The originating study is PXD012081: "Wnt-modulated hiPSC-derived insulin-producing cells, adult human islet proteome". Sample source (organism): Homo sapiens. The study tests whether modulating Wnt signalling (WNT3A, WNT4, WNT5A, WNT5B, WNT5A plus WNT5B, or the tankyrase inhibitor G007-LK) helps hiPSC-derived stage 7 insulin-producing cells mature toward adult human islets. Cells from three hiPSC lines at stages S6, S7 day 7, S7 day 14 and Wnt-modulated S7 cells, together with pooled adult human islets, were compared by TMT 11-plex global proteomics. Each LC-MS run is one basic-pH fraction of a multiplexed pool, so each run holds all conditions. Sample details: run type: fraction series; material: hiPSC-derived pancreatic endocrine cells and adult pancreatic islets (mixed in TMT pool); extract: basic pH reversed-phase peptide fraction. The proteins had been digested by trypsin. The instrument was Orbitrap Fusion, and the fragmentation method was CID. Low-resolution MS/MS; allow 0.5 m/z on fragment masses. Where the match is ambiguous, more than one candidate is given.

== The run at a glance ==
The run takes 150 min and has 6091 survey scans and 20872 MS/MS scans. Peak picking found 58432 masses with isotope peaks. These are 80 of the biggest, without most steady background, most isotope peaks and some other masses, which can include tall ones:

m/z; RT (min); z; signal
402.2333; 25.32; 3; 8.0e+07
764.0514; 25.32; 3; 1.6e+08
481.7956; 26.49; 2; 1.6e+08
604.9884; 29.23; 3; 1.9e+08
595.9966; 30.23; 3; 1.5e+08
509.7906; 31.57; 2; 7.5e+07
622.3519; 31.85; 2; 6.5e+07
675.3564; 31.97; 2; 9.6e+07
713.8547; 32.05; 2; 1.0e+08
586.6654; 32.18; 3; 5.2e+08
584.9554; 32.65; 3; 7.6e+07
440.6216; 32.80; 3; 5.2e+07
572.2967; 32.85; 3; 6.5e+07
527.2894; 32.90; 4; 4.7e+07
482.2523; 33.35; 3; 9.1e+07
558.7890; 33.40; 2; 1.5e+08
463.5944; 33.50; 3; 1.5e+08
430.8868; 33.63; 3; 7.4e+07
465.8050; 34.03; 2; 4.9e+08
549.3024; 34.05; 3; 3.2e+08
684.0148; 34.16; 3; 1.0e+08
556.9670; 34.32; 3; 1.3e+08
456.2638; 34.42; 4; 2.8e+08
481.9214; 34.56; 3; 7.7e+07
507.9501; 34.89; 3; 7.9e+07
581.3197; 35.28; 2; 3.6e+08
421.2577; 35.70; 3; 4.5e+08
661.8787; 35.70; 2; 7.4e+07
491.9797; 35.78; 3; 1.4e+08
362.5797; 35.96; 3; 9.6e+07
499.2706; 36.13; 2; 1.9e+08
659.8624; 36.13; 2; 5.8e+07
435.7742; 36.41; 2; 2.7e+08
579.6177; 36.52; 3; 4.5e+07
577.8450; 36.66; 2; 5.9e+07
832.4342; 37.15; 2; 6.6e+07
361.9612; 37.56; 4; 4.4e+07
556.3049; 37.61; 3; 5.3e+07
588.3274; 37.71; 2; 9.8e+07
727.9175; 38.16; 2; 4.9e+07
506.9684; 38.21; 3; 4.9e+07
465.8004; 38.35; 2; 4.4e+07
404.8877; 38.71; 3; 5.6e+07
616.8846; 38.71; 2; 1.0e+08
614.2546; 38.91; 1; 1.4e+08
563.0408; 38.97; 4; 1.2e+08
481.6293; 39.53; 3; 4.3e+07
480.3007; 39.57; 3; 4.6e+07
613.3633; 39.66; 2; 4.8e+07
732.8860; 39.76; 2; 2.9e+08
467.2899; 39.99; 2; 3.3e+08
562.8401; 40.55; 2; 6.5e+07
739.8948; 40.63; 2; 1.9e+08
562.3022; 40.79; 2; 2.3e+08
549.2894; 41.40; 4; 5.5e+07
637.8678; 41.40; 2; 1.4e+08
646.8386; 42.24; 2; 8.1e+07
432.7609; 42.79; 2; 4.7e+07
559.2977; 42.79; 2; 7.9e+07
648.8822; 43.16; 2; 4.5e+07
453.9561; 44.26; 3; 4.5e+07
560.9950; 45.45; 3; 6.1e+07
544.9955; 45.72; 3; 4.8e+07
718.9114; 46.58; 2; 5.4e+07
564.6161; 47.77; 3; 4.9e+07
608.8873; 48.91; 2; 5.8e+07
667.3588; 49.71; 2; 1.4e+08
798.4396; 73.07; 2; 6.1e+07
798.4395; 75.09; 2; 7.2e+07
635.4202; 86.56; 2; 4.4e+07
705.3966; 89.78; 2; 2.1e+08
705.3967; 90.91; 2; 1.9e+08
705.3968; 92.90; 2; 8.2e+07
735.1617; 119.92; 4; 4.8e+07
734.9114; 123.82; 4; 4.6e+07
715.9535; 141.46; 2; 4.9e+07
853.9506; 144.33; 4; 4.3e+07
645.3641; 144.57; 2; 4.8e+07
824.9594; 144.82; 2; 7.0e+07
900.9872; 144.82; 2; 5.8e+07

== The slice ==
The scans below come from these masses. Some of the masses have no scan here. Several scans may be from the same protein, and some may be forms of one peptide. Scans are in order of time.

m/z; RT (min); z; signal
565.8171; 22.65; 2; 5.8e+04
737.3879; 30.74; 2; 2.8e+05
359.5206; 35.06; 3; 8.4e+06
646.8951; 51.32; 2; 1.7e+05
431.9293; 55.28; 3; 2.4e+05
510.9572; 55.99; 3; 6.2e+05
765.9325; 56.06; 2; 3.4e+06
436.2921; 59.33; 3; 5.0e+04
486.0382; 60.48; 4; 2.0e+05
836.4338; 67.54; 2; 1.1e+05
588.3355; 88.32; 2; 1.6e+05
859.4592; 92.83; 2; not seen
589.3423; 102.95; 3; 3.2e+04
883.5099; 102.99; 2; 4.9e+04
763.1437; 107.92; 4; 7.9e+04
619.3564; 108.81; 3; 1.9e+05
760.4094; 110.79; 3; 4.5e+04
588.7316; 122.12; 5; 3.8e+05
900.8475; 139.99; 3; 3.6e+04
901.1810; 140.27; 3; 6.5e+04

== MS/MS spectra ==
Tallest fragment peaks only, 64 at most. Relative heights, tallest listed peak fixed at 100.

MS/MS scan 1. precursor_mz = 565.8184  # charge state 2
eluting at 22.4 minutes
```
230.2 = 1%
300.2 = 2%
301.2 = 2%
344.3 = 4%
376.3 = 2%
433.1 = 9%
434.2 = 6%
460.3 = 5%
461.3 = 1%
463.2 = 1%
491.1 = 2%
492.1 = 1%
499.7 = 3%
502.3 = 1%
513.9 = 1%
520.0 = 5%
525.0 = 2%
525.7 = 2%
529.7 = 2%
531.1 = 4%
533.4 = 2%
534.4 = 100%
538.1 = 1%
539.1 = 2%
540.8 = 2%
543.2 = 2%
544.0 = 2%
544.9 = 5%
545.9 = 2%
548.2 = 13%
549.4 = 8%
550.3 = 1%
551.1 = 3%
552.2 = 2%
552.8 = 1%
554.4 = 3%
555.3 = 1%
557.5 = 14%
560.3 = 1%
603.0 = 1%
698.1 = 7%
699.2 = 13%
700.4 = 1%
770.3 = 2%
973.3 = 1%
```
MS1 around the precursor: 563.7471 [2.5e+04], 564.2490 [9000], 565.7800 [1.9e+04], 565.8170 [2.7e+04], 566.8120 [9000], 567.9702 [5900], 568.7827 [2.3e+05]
Marked peaks: nothing assigned
Possible sequences: unidentified

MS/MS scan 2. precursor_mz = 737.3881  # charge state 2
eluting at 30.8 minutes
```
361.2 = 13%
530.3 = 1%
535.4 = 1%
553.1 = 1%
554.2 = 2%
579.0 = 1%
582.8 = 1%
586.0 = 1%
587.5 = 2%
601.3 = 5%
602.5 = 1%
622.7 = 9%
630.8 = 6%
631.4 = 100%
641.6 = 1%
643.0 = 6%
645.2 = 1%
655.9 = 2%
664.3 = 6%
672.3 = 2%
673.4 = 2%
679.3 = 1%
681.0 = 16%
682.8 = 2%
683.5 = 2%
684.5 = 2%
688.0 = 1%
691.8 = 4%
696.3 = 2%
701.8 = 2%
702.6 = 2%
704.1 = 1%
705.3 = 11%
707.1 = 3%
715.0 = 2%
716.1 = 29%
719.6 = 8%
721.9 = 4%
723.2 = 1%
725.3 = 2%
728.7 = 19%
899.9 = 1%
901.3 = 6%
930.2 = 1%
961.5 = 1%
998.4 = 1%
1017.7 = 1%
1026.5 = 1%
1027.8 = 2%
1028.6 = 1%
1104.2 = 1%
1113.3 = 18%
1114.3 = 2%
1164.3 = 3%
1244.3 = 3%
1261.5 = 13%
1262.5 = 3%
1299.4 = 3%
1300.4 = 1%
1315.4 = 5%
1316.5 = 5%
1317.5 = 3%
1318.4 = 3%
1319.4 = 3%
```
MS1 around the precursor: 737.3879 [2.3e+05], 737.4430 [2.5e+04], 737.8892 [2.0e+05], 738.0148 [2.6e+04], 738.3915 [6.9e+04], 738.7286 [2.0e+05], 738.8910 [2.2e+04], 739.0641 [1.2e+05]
Marked peaks:
- y3 +SVR, 361.2
- y8, 1164.3
- y9 +P, 1261.5
- y9++, 631.4
- y10++ +V, 681.0
- b8, 1113.3
- b10 +SV, 1299.4
- y9-NH3, 1244.3
- b8 M+1, 1114.3
- y9 M+1, 1262.5
- b10 M+1, 1300.4
Possible sequences:
- (ac)-AVPGC(cam)NK(tmt)DSVR: secure
From: Protein SREK1IP1 (SREK1IP1, Q8N9Q2)

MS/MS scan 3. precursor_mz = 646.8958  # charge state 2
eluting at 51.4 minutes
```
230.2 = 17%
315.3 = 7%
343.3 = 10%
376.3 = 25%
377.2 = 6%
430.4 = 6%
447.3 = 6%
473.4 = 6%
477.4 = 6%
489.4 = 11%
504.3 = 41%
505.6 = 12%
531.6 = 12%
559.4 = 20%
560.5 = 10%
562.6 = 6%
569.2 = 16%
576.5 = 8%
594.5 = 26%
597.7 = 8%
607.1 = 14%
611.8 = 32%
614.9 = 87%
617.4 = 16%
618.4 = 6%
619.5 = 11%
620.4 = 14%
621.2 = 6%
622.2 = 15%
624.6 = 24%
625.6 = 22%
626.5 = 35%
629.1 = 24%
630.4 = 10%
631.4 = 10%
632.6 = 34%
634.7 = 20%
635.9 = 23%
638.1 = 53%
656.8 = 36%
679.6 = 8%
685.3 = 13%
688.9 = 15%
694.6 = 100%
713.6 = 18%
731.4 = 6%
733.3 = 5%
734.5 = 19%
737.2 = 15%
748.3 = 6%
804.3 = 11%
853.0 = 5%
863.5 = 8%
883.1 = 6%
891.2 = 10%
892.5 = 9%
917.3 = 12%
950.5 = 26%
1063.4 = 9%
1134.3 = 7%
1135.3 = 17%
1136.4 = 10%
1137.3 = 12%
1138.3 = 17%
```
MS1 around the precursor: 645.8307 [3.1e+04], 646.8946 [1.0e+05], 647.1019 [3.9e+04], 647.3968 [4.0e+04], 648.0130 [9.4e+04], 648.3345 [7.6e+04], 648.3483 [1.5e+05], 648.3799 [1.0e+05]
Marked peaks:
- y1 +K(tmt), 376.3
- y2 +L, 489.4
- y5 +SSA, 734.5
- y6 +E, 863.5
- y7 +S, 950.5
- b1 +(tmt)-L, 343.3
- b2 +S, 430.4
- b3 +E, 559.4
- b5 +SS, 733.3
- b6 +A, 804.3
- y4-NH3, 630.4
- a1, 315.3
- precursor-H2O++, 638.1
- y1 M+1, 377.2
Possible sequences:
- (tmt)-LSESSALK(tmt): secure
From: ATPase WRNIP1 (WRNIP1, Q96S55)

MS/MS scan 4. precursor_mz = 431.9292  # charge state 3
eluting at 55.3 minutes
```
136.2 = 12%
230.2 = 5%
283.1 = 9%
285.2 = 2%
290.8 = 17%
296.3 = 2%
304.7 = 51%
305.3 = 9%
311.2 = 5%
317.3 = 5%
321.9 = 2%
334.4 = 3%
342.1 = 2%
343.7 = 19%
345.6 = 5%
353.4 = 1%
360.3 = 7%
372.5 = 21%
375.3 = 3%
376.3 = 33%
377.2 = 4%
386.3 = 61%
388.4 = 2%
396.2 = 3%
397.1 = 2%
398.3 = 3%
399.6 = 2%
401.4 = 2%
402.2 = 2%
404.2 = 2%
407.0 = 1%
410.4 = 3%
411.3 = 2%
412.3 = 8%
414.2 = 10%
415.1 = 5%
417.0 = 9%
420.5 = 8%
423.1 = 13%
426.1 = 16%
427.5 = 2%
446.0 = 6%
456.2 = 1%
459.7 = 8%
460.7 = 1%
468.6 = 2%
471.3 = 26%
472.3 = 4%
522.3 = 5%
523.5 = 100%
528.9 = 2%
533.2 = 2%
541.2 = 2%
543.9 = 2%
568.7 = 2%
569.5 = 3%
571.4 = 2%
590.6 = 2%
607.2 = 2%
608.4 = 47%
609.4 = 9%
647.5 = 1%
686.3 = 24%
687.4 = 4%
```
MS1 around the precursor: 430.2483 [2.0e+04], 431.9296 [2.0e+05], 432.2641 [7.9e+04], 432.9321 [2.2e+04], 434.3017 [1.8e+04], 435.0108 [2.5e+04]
Marked peaks:
- y1 +K(tmt), 376.3
- y2 +F, 523.5
- y3 +Y, 686.3
- y3++, 343.7
- y4++ +H, 412.3
- b3 +(tmt)-AGL, 471.3
- b4 +H, 608.4
- b4++, 304.7
- b5++ +Y, 386.3
- b6++ +F, 459.7
- precursor-H2O+++, 426.1
- Y immonium, 136.2
- b3 M+1, 472.3
- b4 M+1, 609.4
- y3 M+1, 687.4
Possible sequences:
- (tmt)-AGLHYFK(tmt): secure
From: Protein FAM135A (FAM135A, Q9P2D6)

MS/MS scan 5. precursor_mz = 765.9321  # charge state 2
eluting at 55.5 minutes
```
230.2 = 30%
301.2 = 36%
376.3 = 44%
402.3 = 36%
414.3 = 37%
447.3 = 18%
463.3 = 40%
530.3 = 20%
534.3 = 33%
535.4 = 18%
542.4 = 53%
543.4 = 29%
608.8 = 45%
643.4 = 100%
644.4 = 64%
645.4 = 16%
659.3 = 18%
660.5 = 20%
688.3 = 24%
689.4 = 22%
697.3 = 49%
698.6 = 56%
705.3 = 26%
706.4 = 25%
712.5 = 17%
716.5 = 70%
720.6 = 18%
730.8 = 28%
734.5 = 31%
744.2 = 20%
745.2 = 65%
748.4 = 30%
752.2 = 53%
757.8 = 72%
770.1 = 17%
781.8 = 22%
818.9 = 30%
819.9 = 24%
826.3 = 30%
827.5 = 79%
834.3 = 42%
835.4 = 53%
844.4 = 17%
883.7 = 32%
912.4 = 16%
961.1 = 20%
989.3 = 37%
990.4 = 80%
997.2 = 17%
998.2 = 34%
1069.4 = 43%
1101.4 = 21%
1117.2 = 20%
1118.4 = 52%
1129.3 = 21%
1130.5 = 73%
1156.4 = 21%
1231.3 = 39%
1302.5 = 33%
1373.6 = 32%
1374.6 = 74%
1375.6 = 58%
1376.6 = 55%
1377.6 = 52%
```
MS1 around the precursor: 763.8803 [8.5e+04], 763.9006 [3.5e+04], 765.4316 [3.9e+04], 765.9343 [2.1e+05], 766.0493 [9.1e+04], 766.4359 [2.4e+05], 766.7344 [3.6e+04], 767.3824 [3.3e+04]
Marked peaks:
- y1 +K(tmt), 376.3
- y2 +S, 463.3
- y3 +A, 534.3
- y4 +Y, 697.3
- y5 +E, 826.3
- y6 +Y, 989.3
- b1 +(tmt)-A, 301.2
- b2 +L, 414.3
- b3 +Q, 542.4
- b4 +Y, 705.3
- b5 +E, 834.3
- b4-NH3, 688.3
Possible sequences:
- (tmt)-ALQYEYASK(tmt): secure
From: Inactive hydroxysteroid dehydrogenase-like protein 1 (HSDL1, Q3SXM5)

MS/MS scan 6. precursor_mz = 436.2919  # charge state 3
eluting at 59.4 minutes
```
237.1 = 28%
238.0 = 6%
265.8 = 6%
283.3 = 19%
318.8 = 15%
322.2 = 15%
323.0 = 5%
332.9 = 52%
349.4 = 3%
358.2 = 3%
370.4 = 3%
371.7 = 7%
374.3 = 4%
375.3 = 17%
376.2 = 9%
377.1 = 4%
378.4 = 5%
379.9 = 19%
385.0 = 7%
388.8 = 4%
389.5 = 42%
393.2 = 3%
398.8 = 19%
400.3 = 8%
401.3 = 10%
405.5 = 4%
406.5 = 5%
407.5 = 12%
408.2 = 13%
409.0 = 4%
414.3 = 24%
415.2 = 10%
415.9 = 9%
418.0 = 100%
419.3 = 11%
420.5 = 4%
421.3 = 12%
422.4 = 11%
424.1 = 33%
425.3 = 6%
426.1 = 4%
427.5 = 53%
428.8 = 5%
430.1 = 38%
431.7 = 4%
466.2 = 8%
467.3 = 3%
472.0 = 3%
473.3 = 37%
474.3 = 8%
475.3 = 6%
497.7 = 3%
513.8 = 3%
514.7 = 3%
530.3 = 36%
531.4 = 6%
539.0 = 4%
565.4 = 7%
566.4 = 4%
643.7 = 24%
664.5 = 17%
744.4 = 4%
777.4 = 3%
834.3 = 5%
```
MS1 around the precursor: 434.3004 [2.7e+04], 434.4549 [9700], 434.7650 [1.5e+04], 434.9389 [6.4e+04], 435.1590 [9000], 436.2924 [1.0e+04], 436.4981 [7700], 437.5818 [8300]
Marked peaks:
- y2 +PK(tmt), 473.3
- y2++, 237.1
- y3 +G, 530.3
- y4 +I, 643.7
- y4++, 322.2
- y6++ +VV, 421.3
- b3 +(tmt)-VHV, 565.4
- b3++, 283.3
- b4 +V, 664.5
- b4++, 332.9
- b5++ +I, 389.5
- b6++ +G, 418.0
- y2 M+1, 474.3
- y3 M+1, 531.4
Possible sequences:
- (tmt)-VHVVIGPK(tmt): secure
From: Protein prune homolog 2 (PRUNE2, Q8WUY3)

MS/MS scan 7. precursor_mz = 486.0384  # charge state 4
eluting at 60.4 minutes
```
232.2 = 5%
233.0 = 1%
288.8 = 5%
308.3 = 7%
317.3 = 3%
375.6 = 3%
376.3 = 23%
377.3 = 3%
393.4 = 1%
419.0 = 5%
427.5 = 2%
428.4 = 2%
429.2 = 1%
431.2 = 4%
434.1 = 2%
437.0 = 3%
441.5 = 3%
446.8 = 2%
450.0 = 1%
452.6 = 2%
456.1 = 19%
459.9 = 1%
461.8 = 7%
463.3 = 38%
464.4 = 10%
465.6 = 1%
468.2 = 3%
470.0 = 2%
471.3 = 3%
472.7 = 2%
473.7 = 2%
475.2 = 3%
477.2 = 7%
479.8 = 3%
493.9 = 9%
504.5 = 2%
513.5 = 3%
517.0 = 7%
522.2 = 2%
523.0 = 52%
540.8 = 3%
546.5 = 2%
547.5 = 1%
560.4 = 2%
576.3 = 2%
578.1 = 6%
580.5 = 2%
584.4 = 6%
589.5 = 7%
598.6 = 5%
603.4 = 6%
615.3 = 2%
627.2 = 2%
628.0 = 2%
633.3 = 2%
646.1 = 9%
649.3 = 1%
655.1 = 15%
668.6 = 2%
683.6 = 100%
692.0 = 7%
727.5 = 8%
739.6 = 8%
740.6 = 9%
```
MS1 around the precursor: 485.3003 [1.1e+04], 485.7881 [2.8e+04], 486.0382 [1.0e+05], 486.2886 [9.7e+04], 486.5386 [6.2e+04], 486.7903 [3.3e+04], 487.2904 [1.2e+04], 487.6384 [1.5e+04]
Marked peaks:
- y1 +K(tmt), 376.3
- y2 +S, 463.3
- b10++, 655.1
- b11++ +G, 683.6
- b11+++, 456.1
- b12+++ +I, 493.9
- b13+++ +S, 523.0
- b10-H2O++, 646.1
- y1 M+1, 377.3
Possible sequences:
- (tmt)-VYAHHAVSTLGISK(tmt): secure
From: Inactive hydroxysteroid dehydrogenase-like protein 1 (HSDL1, Q3SXM5)

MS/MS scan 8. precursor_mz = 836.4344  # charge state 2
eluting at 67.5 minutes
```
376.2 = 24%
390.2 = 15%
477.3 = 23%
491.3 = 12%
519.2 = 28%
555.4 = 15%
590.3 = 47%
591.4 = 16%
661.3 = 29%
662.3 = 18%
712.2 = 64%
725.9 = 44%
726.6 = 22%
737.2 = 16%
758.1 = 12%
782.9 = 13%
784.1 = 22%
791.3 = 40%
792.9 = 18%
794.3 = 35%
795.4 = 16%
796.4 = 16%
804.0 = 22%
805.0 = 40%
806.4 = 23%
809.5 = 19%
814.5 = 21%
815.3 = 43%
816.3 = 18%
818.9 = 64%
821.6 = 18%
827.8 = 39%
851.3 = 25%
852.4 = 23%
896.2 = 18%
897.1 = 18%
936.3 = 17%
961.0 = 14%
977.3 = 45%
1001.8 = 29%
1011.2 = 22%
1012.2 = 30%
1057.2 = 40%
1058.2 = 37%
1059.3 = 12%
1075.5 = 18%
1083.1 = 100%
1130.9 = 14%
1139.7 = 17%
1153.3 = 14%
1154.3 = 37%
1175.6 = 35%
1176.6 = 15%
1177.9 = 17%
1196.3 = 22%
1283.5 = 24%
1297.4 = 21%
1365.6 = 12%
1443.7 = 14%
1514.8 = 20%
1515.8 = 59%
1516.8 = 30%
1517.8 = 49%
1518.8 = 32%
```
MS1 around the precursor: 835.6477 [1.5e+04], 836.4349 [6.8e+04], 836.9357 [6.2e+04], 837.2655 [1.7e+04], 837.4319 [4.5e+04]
Marked peaks:
- y1 +K(tmt), 376.2
- y2 +T, 477.3
- y4 +FL, 737.2
- y5 +G, 794.3
- y6 +G, 851.3
- b1 +(tmt)-C(cam), 390.2
- b2 +E, 519.2
- b4 +AA, 661.3
- a2, 491.3
- y3 or b3, 590.3
- precursor-H2O++, 827.8
- y5 M+1, 795.4
Possible sequences:
- (tmt)-C(cam)EAAC(cam)GGFLTK(tmt): secure
From: Bone morphogenetic protein 1 (BMP1, P13497)

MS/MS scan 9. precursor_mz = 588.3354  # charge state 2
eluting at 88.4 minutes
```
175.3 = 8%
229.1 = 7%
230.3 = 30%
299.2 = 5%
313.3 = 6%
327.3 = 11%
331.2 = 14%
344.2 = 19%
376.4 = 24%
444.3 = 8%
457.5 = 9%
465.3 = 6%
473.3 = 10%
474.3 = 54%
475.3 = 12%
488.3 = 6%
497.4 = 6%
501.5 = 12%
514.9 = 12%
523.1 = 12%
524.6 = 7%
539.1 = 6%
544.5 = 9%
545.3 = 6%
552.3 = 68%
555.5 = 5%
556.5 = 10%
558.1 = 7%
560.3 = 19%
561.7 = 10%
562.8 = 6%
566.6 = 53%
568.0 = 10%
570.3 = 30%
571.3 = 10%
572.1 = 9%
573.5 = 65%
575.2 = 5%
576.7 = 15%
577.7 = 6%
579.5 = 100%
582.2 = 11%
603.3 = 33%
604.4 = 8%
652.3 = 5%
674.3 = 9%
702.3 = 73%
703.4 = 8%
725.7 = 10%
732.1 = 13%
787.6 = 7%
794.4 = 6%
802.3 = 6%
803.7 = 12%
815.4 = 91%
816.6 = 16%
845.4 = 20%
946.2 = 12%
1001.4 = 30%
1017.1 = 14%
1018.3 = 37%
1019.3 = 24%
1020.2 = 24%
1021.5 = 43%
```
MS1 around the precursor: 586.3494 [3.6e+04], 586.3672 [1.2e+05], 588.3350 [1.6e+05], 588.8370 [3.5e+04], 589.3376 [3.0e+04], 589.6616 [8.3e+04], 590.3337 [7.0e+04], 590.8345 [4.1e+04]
Marked peaks:
- y1 +R, 175.3
- y3 +IW, 474.3
- y4 +E, 603.3
- y5 +E, 732.1
- y6 +L, 845.4
- b1 +(tmt)-T, 331.2
- b2 +L, 444.3
- b3 +E, 573.5
- b4 +E, 702.3
- b5 +I, 815.4
- b6 +W, 1001.4
- y2-NH3, 344.2
- b3-H2O, 555.5
- precursor-H2O++, 579.5
- y3 M+1, 475.3
- y4 M+1, 604.4
- b4 M+1, 703.4
Possible sequences:
- (tmt)-TLEEIWR: secure
From: Coiled-coil domain-containing protein 71L (CCDC71L, Q8N9Z2)

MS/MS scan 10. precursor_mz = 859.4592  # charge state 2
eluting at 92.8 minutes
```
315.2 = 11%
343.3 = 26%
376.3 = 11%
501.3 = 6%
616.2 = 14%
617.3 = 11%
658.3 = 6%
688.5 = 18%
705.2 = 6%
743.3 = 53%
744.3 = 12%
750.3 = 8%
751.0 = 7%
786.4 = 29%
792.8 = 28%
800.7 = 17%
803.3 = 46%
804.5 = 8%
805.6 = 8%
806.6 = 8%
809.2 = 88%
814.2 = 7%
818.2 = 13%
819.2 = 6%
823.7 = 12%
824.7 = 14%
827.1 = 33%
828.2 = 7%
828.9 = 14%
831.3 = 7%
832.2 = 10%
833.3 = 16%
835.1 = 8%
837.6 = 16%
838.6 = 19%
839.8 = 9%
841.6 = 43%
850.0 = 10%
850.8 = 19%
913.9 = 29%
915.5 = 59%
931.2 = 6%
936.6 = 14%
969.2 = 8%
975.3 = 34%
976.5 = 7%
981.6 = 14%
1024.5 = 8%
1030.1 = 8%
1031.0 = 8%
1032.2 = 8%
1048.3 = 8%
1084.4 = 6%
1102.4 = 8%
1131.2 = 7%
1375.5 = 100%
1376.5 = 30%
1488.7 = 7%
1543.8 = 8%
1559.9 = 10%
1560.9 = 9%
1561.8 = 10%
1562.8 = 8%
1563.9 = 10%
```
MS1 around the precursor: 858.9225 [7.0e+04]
Marked peaks:
- y6, 743.3
- y8 +GD, 915.5
- y12, 1375.5
- b1 +(tmt)-L, 343.3
- b5, 803.3
- b7 +GD, 975.3
- b12, 1543.8
- a1, 315.2
- b4 or y12++, 688.5
- y6 M+1, 744.3
- b5 M+1, 804.5
- y12 M+1, 1376.5
Possible sequences:
- (tmt)-LPFTDGDAQQLQR: secure
From: Rap1 GTPase-activating protein 2 (RAP1GAP2, Q684P5)

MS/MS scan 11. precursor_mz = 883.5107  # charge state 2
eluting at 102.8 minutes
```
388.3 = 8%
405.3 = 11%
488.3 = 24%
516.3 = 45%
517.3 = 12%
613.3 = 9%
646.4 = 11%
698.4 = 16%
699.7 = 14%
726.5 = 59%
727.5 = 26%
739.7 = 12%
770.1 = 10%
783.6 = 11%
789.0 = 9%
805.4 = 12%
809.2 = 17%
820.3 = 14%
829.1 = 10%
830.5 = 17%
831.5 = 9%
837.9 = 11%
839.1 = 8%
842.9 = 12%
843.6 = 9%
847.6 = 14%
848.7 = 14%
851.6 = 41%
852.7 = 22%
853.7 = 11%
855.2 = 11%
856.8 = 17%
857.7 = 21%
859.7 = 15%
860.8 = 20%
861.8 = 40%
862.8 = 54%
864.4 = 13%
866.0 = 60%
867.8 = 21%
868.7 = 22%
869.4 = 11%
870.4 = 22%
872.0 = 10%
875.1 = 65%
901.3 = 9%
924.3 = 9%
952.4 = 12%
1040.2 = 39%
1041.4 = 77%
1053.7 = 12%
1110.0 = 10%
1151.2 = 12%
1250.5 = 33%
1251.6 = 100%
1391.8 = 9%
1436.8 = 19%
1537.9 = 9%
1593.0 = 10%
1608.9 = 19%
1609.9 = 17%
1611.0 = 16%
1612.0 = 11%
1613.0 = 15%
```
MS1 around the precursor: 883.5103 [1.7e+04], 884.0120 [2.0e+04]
Marked peaks:
- y9, 1040.2
- y11 +PL, 1250.5
- b2 +(tmt)-TG, 388.3
- b3 +Q, 516.3
- b4 +P, 613.3
- b5 +L, 726.5
- b6-H2O, 805.4
- a3, 488.3
- a5, 698.4
- b3 M+1, 517.3
- b5 M+1, 727.5
Possible sequences:
- (tmt)-TGQPLPQSIQQALR: probable
From: StAR-related lipid transfer protein 13 (STARD13, Q9Y3M8)

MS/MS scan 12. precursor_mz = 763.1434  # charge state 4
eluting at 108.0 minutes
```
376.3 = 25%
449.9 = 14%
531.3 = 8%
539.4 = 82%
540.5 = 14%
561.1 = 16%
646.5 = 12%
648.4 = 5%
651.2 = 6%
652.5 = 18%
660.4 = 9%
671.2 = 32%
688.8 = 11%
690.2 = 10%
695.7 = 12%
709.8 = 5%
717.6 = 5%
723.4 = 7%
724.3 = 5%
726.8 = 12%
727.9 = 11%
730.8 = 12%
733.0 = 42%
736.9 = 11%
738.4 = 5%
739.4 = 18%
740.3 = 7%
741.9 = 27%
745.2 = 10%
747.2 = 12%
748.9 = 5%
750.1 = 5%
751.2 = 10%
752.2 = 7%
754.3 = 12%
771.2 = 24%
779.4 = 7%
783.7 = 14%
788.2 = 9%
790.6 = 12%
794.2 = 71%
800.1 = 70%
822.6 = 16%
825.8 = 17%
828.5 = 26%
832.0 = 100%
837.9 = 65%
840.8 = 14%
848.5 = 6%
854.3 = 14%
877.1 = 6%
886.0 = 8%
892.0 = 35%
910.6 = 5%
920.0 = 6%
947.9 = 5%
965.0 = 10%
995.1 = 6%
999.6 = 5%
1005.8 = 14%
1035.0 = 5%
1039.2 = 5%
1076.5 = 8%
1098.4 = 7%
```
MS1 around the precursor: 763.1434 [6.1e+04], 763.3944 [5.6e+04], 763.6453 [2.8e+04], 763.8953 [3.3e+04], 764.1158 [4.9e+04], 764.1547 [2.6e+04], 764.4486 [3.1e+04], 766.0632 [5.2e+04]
Marked peaks:
- y1 +K(tmt), 376.3
- y2 +Y, 539.4
- y3 +L, 652.5
- y4 +S, 739.4
- y14++, 995.1
- y15++ +Y, 1076.5
- b4, 646.5
- b6++ +HD, 449.9
- b7++ +Y, 531.3
- b10+++ +FK(tmt)D, 561.1
- b12++ +TG, 920.0
- b14+++ +GD, 671.2
- b15+++ +G, 690.2
- b16+++ +Q, 733.0
- b18+++ +DS, 800.1
- b19+++ +L, 837.9
- b9++ or b5, 783.7
- b10-H2O++ or b19-H2O+++, 832.0
- y2 M+1, 540.5
- y4 M+1, 740.3
Possible sequences:
- (tmt)-TFPAHDYFK(tmt)DTGGDGQDSLYK(tmt): secure
From: Rab GTPase-activating protein 1 (RABGAP1, Q9Y3P9)

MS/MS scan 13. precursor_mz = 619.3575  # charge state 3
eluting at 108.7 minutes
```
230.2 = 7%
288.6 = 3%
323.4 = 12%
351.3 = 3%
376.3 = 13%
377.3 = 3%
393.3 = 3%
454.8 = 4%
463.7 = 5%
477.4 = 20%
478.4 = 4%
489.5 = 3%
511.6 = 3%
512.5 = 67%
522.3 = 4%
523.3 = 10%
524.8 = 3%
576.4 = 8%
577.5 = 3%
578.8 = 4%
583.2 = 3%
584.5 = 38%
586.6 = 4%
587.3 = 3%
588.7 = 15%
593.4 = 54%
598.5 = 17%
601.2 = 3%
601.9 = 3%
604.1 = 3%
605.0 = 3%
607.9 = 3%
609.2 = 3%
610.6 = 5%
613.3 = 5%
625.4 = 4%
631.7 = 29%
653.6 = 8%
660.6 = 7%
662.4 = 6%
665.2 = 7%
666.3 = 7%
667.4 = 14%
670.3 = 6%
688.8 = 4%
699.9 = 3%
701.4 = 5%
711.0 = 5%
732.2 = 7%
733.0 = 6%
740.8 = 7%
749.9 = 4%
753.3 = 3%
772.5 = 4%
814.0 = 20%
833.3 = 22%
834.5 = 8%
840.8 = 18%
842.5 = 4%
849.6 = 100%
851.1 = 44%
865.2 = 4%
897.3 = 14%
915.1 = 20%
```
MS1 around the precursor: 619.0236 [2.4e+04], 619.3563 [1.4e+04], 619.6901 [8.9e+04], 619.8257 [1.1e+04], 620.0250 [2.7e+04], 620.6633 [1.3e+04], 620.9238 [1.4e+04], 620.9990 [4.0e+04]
Marked peaks:
- y1 +K(tmt), 376.3
- y2 +F, 523.3
- y3 +F, 670.3
- y4 +Y, 833.3
- y6++ +K(tmt)D, 653.6
- b1 +(tmt)-Y, 393.3
- b4++ +SAK(tmt), 454.8
- b5++ +D, 512.5
- b6++ +Y, 593.4
- b7++ +F, 667.4
- y1 M+1, 377.3
- y4 M+1, 834.5
Possible sequences:
- (tmt)-YSAK(tmt)DYFFK(tmt): secure
From: Alpha-soluble NSF attachment protein (NAPA, P54920) (or a close relative)

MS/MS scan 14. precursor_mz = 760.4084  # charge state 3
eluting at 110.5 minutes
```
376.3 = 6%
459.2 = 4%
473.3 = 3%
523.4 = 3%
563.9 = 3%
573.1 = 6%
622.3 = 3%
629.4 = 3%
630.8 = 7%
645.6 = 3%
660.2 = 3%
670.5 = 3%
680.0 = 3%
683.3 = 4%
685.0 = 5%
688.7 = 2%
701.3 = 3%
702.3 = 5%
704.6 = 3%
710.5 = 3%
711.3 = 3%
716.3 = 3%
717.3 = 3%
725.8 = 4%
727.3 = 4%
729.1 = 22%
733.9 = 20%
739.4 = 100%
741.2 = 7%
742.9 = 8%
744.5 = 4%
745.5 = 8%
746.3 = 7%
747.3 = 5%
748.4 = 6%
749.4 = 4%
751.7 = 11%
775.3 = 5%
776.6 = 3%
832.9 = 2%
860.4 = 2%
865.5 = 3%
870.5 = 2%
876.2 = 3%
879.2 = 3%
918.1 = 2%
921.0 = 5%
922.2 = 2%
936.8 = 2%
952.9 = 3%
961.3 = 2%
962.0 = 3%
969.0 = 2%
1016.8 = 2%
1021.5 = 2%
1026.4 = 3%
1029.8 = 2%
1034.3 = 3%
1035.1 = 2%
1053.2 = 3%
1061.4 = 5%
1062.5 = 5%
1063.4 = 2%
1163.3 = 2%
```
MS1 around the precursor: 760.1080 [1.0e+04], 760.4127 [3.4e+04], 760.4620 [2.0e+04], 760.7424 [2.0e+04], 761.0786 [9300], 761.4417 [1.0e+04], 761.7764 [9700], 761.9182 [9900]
Marked peaks:
- y1 +K(tmt), 376.3
- y2 +M(ox), 523.4
- y3 +H, 660.2
- b4, 629.4
- y4-H2O, 729.1
- a3, 473.3
Possible sequences:
- (tmt)-LGTQEYLQQLESHM(ox)K(tmt): secure
From: Enhancer of mRNA-decapping protein 4 (EDC4, Q6P2E9)

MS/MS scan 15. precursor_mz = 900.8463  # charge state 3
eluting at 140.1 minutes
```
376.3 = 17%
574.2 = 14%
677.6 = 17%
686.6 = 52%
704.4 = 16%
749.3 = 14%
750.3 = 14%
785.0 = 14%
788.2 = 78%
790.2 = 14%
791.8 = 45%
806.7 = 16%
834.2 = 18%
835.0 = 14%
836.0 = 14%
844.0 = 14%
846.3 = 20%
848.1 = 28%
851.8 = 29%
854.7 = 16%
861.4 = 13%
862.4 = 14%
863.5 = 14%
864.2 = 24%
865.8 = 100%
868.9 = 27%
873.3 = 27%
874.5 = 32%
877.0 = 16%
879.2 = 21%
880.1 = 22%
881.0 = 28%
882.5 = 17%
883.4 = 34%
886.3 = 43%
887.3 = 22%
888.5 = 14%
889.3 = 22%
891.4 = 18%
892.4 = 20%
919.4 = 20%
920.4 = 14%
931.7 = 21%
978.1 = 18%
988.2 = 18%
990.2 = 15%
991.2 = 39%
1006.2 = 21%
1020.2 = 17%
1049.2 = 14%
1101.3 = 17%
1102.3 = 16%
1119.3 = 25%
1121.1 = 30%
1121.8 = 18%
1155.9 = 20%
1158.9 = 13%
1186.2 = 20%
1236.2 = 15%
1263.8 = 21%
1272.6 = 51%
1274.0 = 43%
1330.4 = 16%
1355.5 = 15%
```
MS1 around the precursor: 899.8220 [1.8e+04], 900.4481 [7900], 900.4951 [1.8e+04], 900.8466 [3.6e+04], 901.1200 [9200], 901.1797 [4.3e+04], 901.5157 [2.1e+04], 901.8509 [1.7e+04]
Marked peaks:
- y10, 1049.2
- y14++, 686.6
- y16++ +PL, 791.8
- y17++ +L, 848.1
- y18++ +S, 891.4
- y21++ +SLG, 1020.2
- y23++ +TT, 1121.1
- b8, 1006.2
- b9 +L, 1119.3
- b16++, 874.5
- b22++, 1158.9
- b24++ +PL, 1263.8
- y8-NH3, 864.2
- b8-H2O, 988.2
- b9-H2O, 1101.3
- b16-H2O++, 865.8
- b13++ or b5, 749.3
Possible sequences:
- (tmt)-TETTSLGSLPLPAGPPATAPARPLR: secure
From: Tetratricopeptide repeat protein 28 (TTC28, Q96AY4)

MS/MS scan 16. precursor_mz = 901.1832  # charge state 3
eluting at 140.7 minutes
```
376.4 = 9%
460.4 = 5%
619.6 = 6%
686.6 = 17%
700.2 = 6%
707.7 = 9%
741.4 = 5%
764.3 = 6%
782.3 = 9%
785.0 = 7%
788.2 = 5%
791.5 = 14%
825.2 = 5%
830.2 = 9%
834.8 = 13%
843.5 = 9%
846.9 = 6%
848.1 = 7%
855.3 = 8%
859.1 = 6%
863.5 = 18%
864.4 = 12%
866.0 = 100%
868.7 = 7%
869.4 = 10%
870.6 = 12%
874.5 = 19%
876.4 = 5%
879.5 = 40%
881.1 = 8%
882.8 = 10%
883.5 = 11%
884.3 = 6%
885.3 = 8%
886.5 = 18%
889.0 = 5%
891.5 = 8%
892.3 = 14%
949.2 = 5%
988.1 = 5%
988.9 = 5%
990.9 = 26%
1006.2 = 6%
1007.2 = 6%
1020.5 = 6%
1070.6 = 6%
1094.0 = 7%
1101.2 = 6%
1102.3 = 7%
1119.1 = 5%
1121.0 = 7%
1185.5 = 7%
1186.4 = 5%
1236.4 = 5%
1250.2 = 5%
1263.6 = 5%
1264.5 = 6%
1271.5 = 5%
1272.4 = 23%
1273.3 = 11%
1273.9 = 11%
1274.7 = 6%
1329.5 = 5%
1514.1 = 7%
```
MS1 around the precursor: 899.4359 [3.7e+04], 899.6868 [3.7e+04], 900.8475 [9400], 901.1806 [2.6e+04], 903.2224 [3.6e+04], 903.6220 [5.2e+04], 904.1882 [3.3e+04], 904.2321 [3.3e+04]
Marked peaks:
- y14++, 686.6
- y16++ +PL, 791.5
- y17++ +L, 848.1
- y22++, 1070.6
- y8-H2O, 863.5
- y18-H2O++, 882.8
- b16-H2O++, 866.0
- y8-H2O M+1, 864.4
Possible sequences:
- (tmt)-TETTSLGSLPLPAGPPATAPARPLR as its M+1 isotope: probable
From: Tetratricopeptide repeat protein 28 (TTC28, Q96AY4)

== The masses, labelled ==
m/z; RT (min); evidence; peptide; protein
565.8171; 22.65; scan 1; no label; -
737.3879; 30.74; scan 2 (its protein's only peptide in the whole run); (ac)-AVPGC(cam)NK(tmt)DSVR; SREK1IP1 (rests on one peptide)
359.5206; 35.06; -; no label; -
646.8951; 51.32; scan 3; (tmt)-LSESSALK(tmt); WRNIP1
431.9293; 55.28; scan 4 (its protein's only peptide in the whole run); (tmt)-AGLHYFK(tmt); FAM135A (rests on one peptide)
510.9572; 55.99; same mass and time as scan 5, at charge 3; (tmt)-ALQYEYASK(tmt); HSDL1
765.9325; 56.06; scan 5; (tmt)-ALQYEYASK(tmt); HSDL1
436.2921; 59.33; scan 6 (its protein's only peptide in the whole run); (tmt)-VHVVIGPK(tmt); PRUNE2 (rests on one peptide)
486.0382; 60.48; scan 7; (tmt)-VYAHHAVSTLGISK(tmt); HSDL1
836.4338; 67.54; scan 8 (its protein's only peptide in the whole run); (tmt)-C(cam)EAAC(cam)GGFLTK(tmt); BMP1 (rests on one peptide)
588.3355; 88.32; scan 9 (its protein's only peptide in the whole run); (tmt)-TLEEIWR; CCDC71L (rests on one peptide)
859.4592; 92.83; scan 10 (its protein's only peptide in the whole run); (tmt)-LPFTDGDAQQLQR; RAP1GAP2 (rests on one peptide)
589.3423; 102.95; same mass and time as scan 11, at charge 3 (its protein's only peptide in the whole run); (tmt)-TGQPLPQSIQQALR; STARD13 (rests on one peptide)
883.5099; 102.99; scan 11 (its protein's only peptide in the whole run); (tmt)-TGQPLPQSIQQALR; STARD13 (rests on one peptide)
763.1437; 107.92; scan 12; (tmt)-TFPAHDYFK(tmt)DTGGDGQDSLYK(tmt); RABGAP1
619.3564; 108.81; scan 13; (tmt)-YSAK(tmt)DYFFK(tmt); NAPA (or a close relative)
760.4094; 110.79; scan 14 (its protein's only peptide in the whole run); (tmt)-LGTQEYLQQLESHM(ox)K(tmt); EDC4 (rests on one peptide)
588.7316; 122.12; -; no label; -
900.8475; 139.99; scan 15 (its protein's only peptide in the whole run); (tmt)-TETTSLGSLPLPAGPPATAPARPLR; TTC28 (rests on one peptide)
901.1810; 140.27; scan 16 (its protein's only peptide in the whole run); (tmt)-TETTSLGSLPLPAGPPATAPARPLR as its M+1 isotope; TTC28 (rests on one peptide)

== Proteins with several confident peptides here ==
- Scans 5 and 7: 2 peptides of Inactive hydroxysteroid dehydrogenase-like protein 1 (HSDL1, Q3SXM5). These scans cover residues 231-239 and 274-287 of its 330 residues.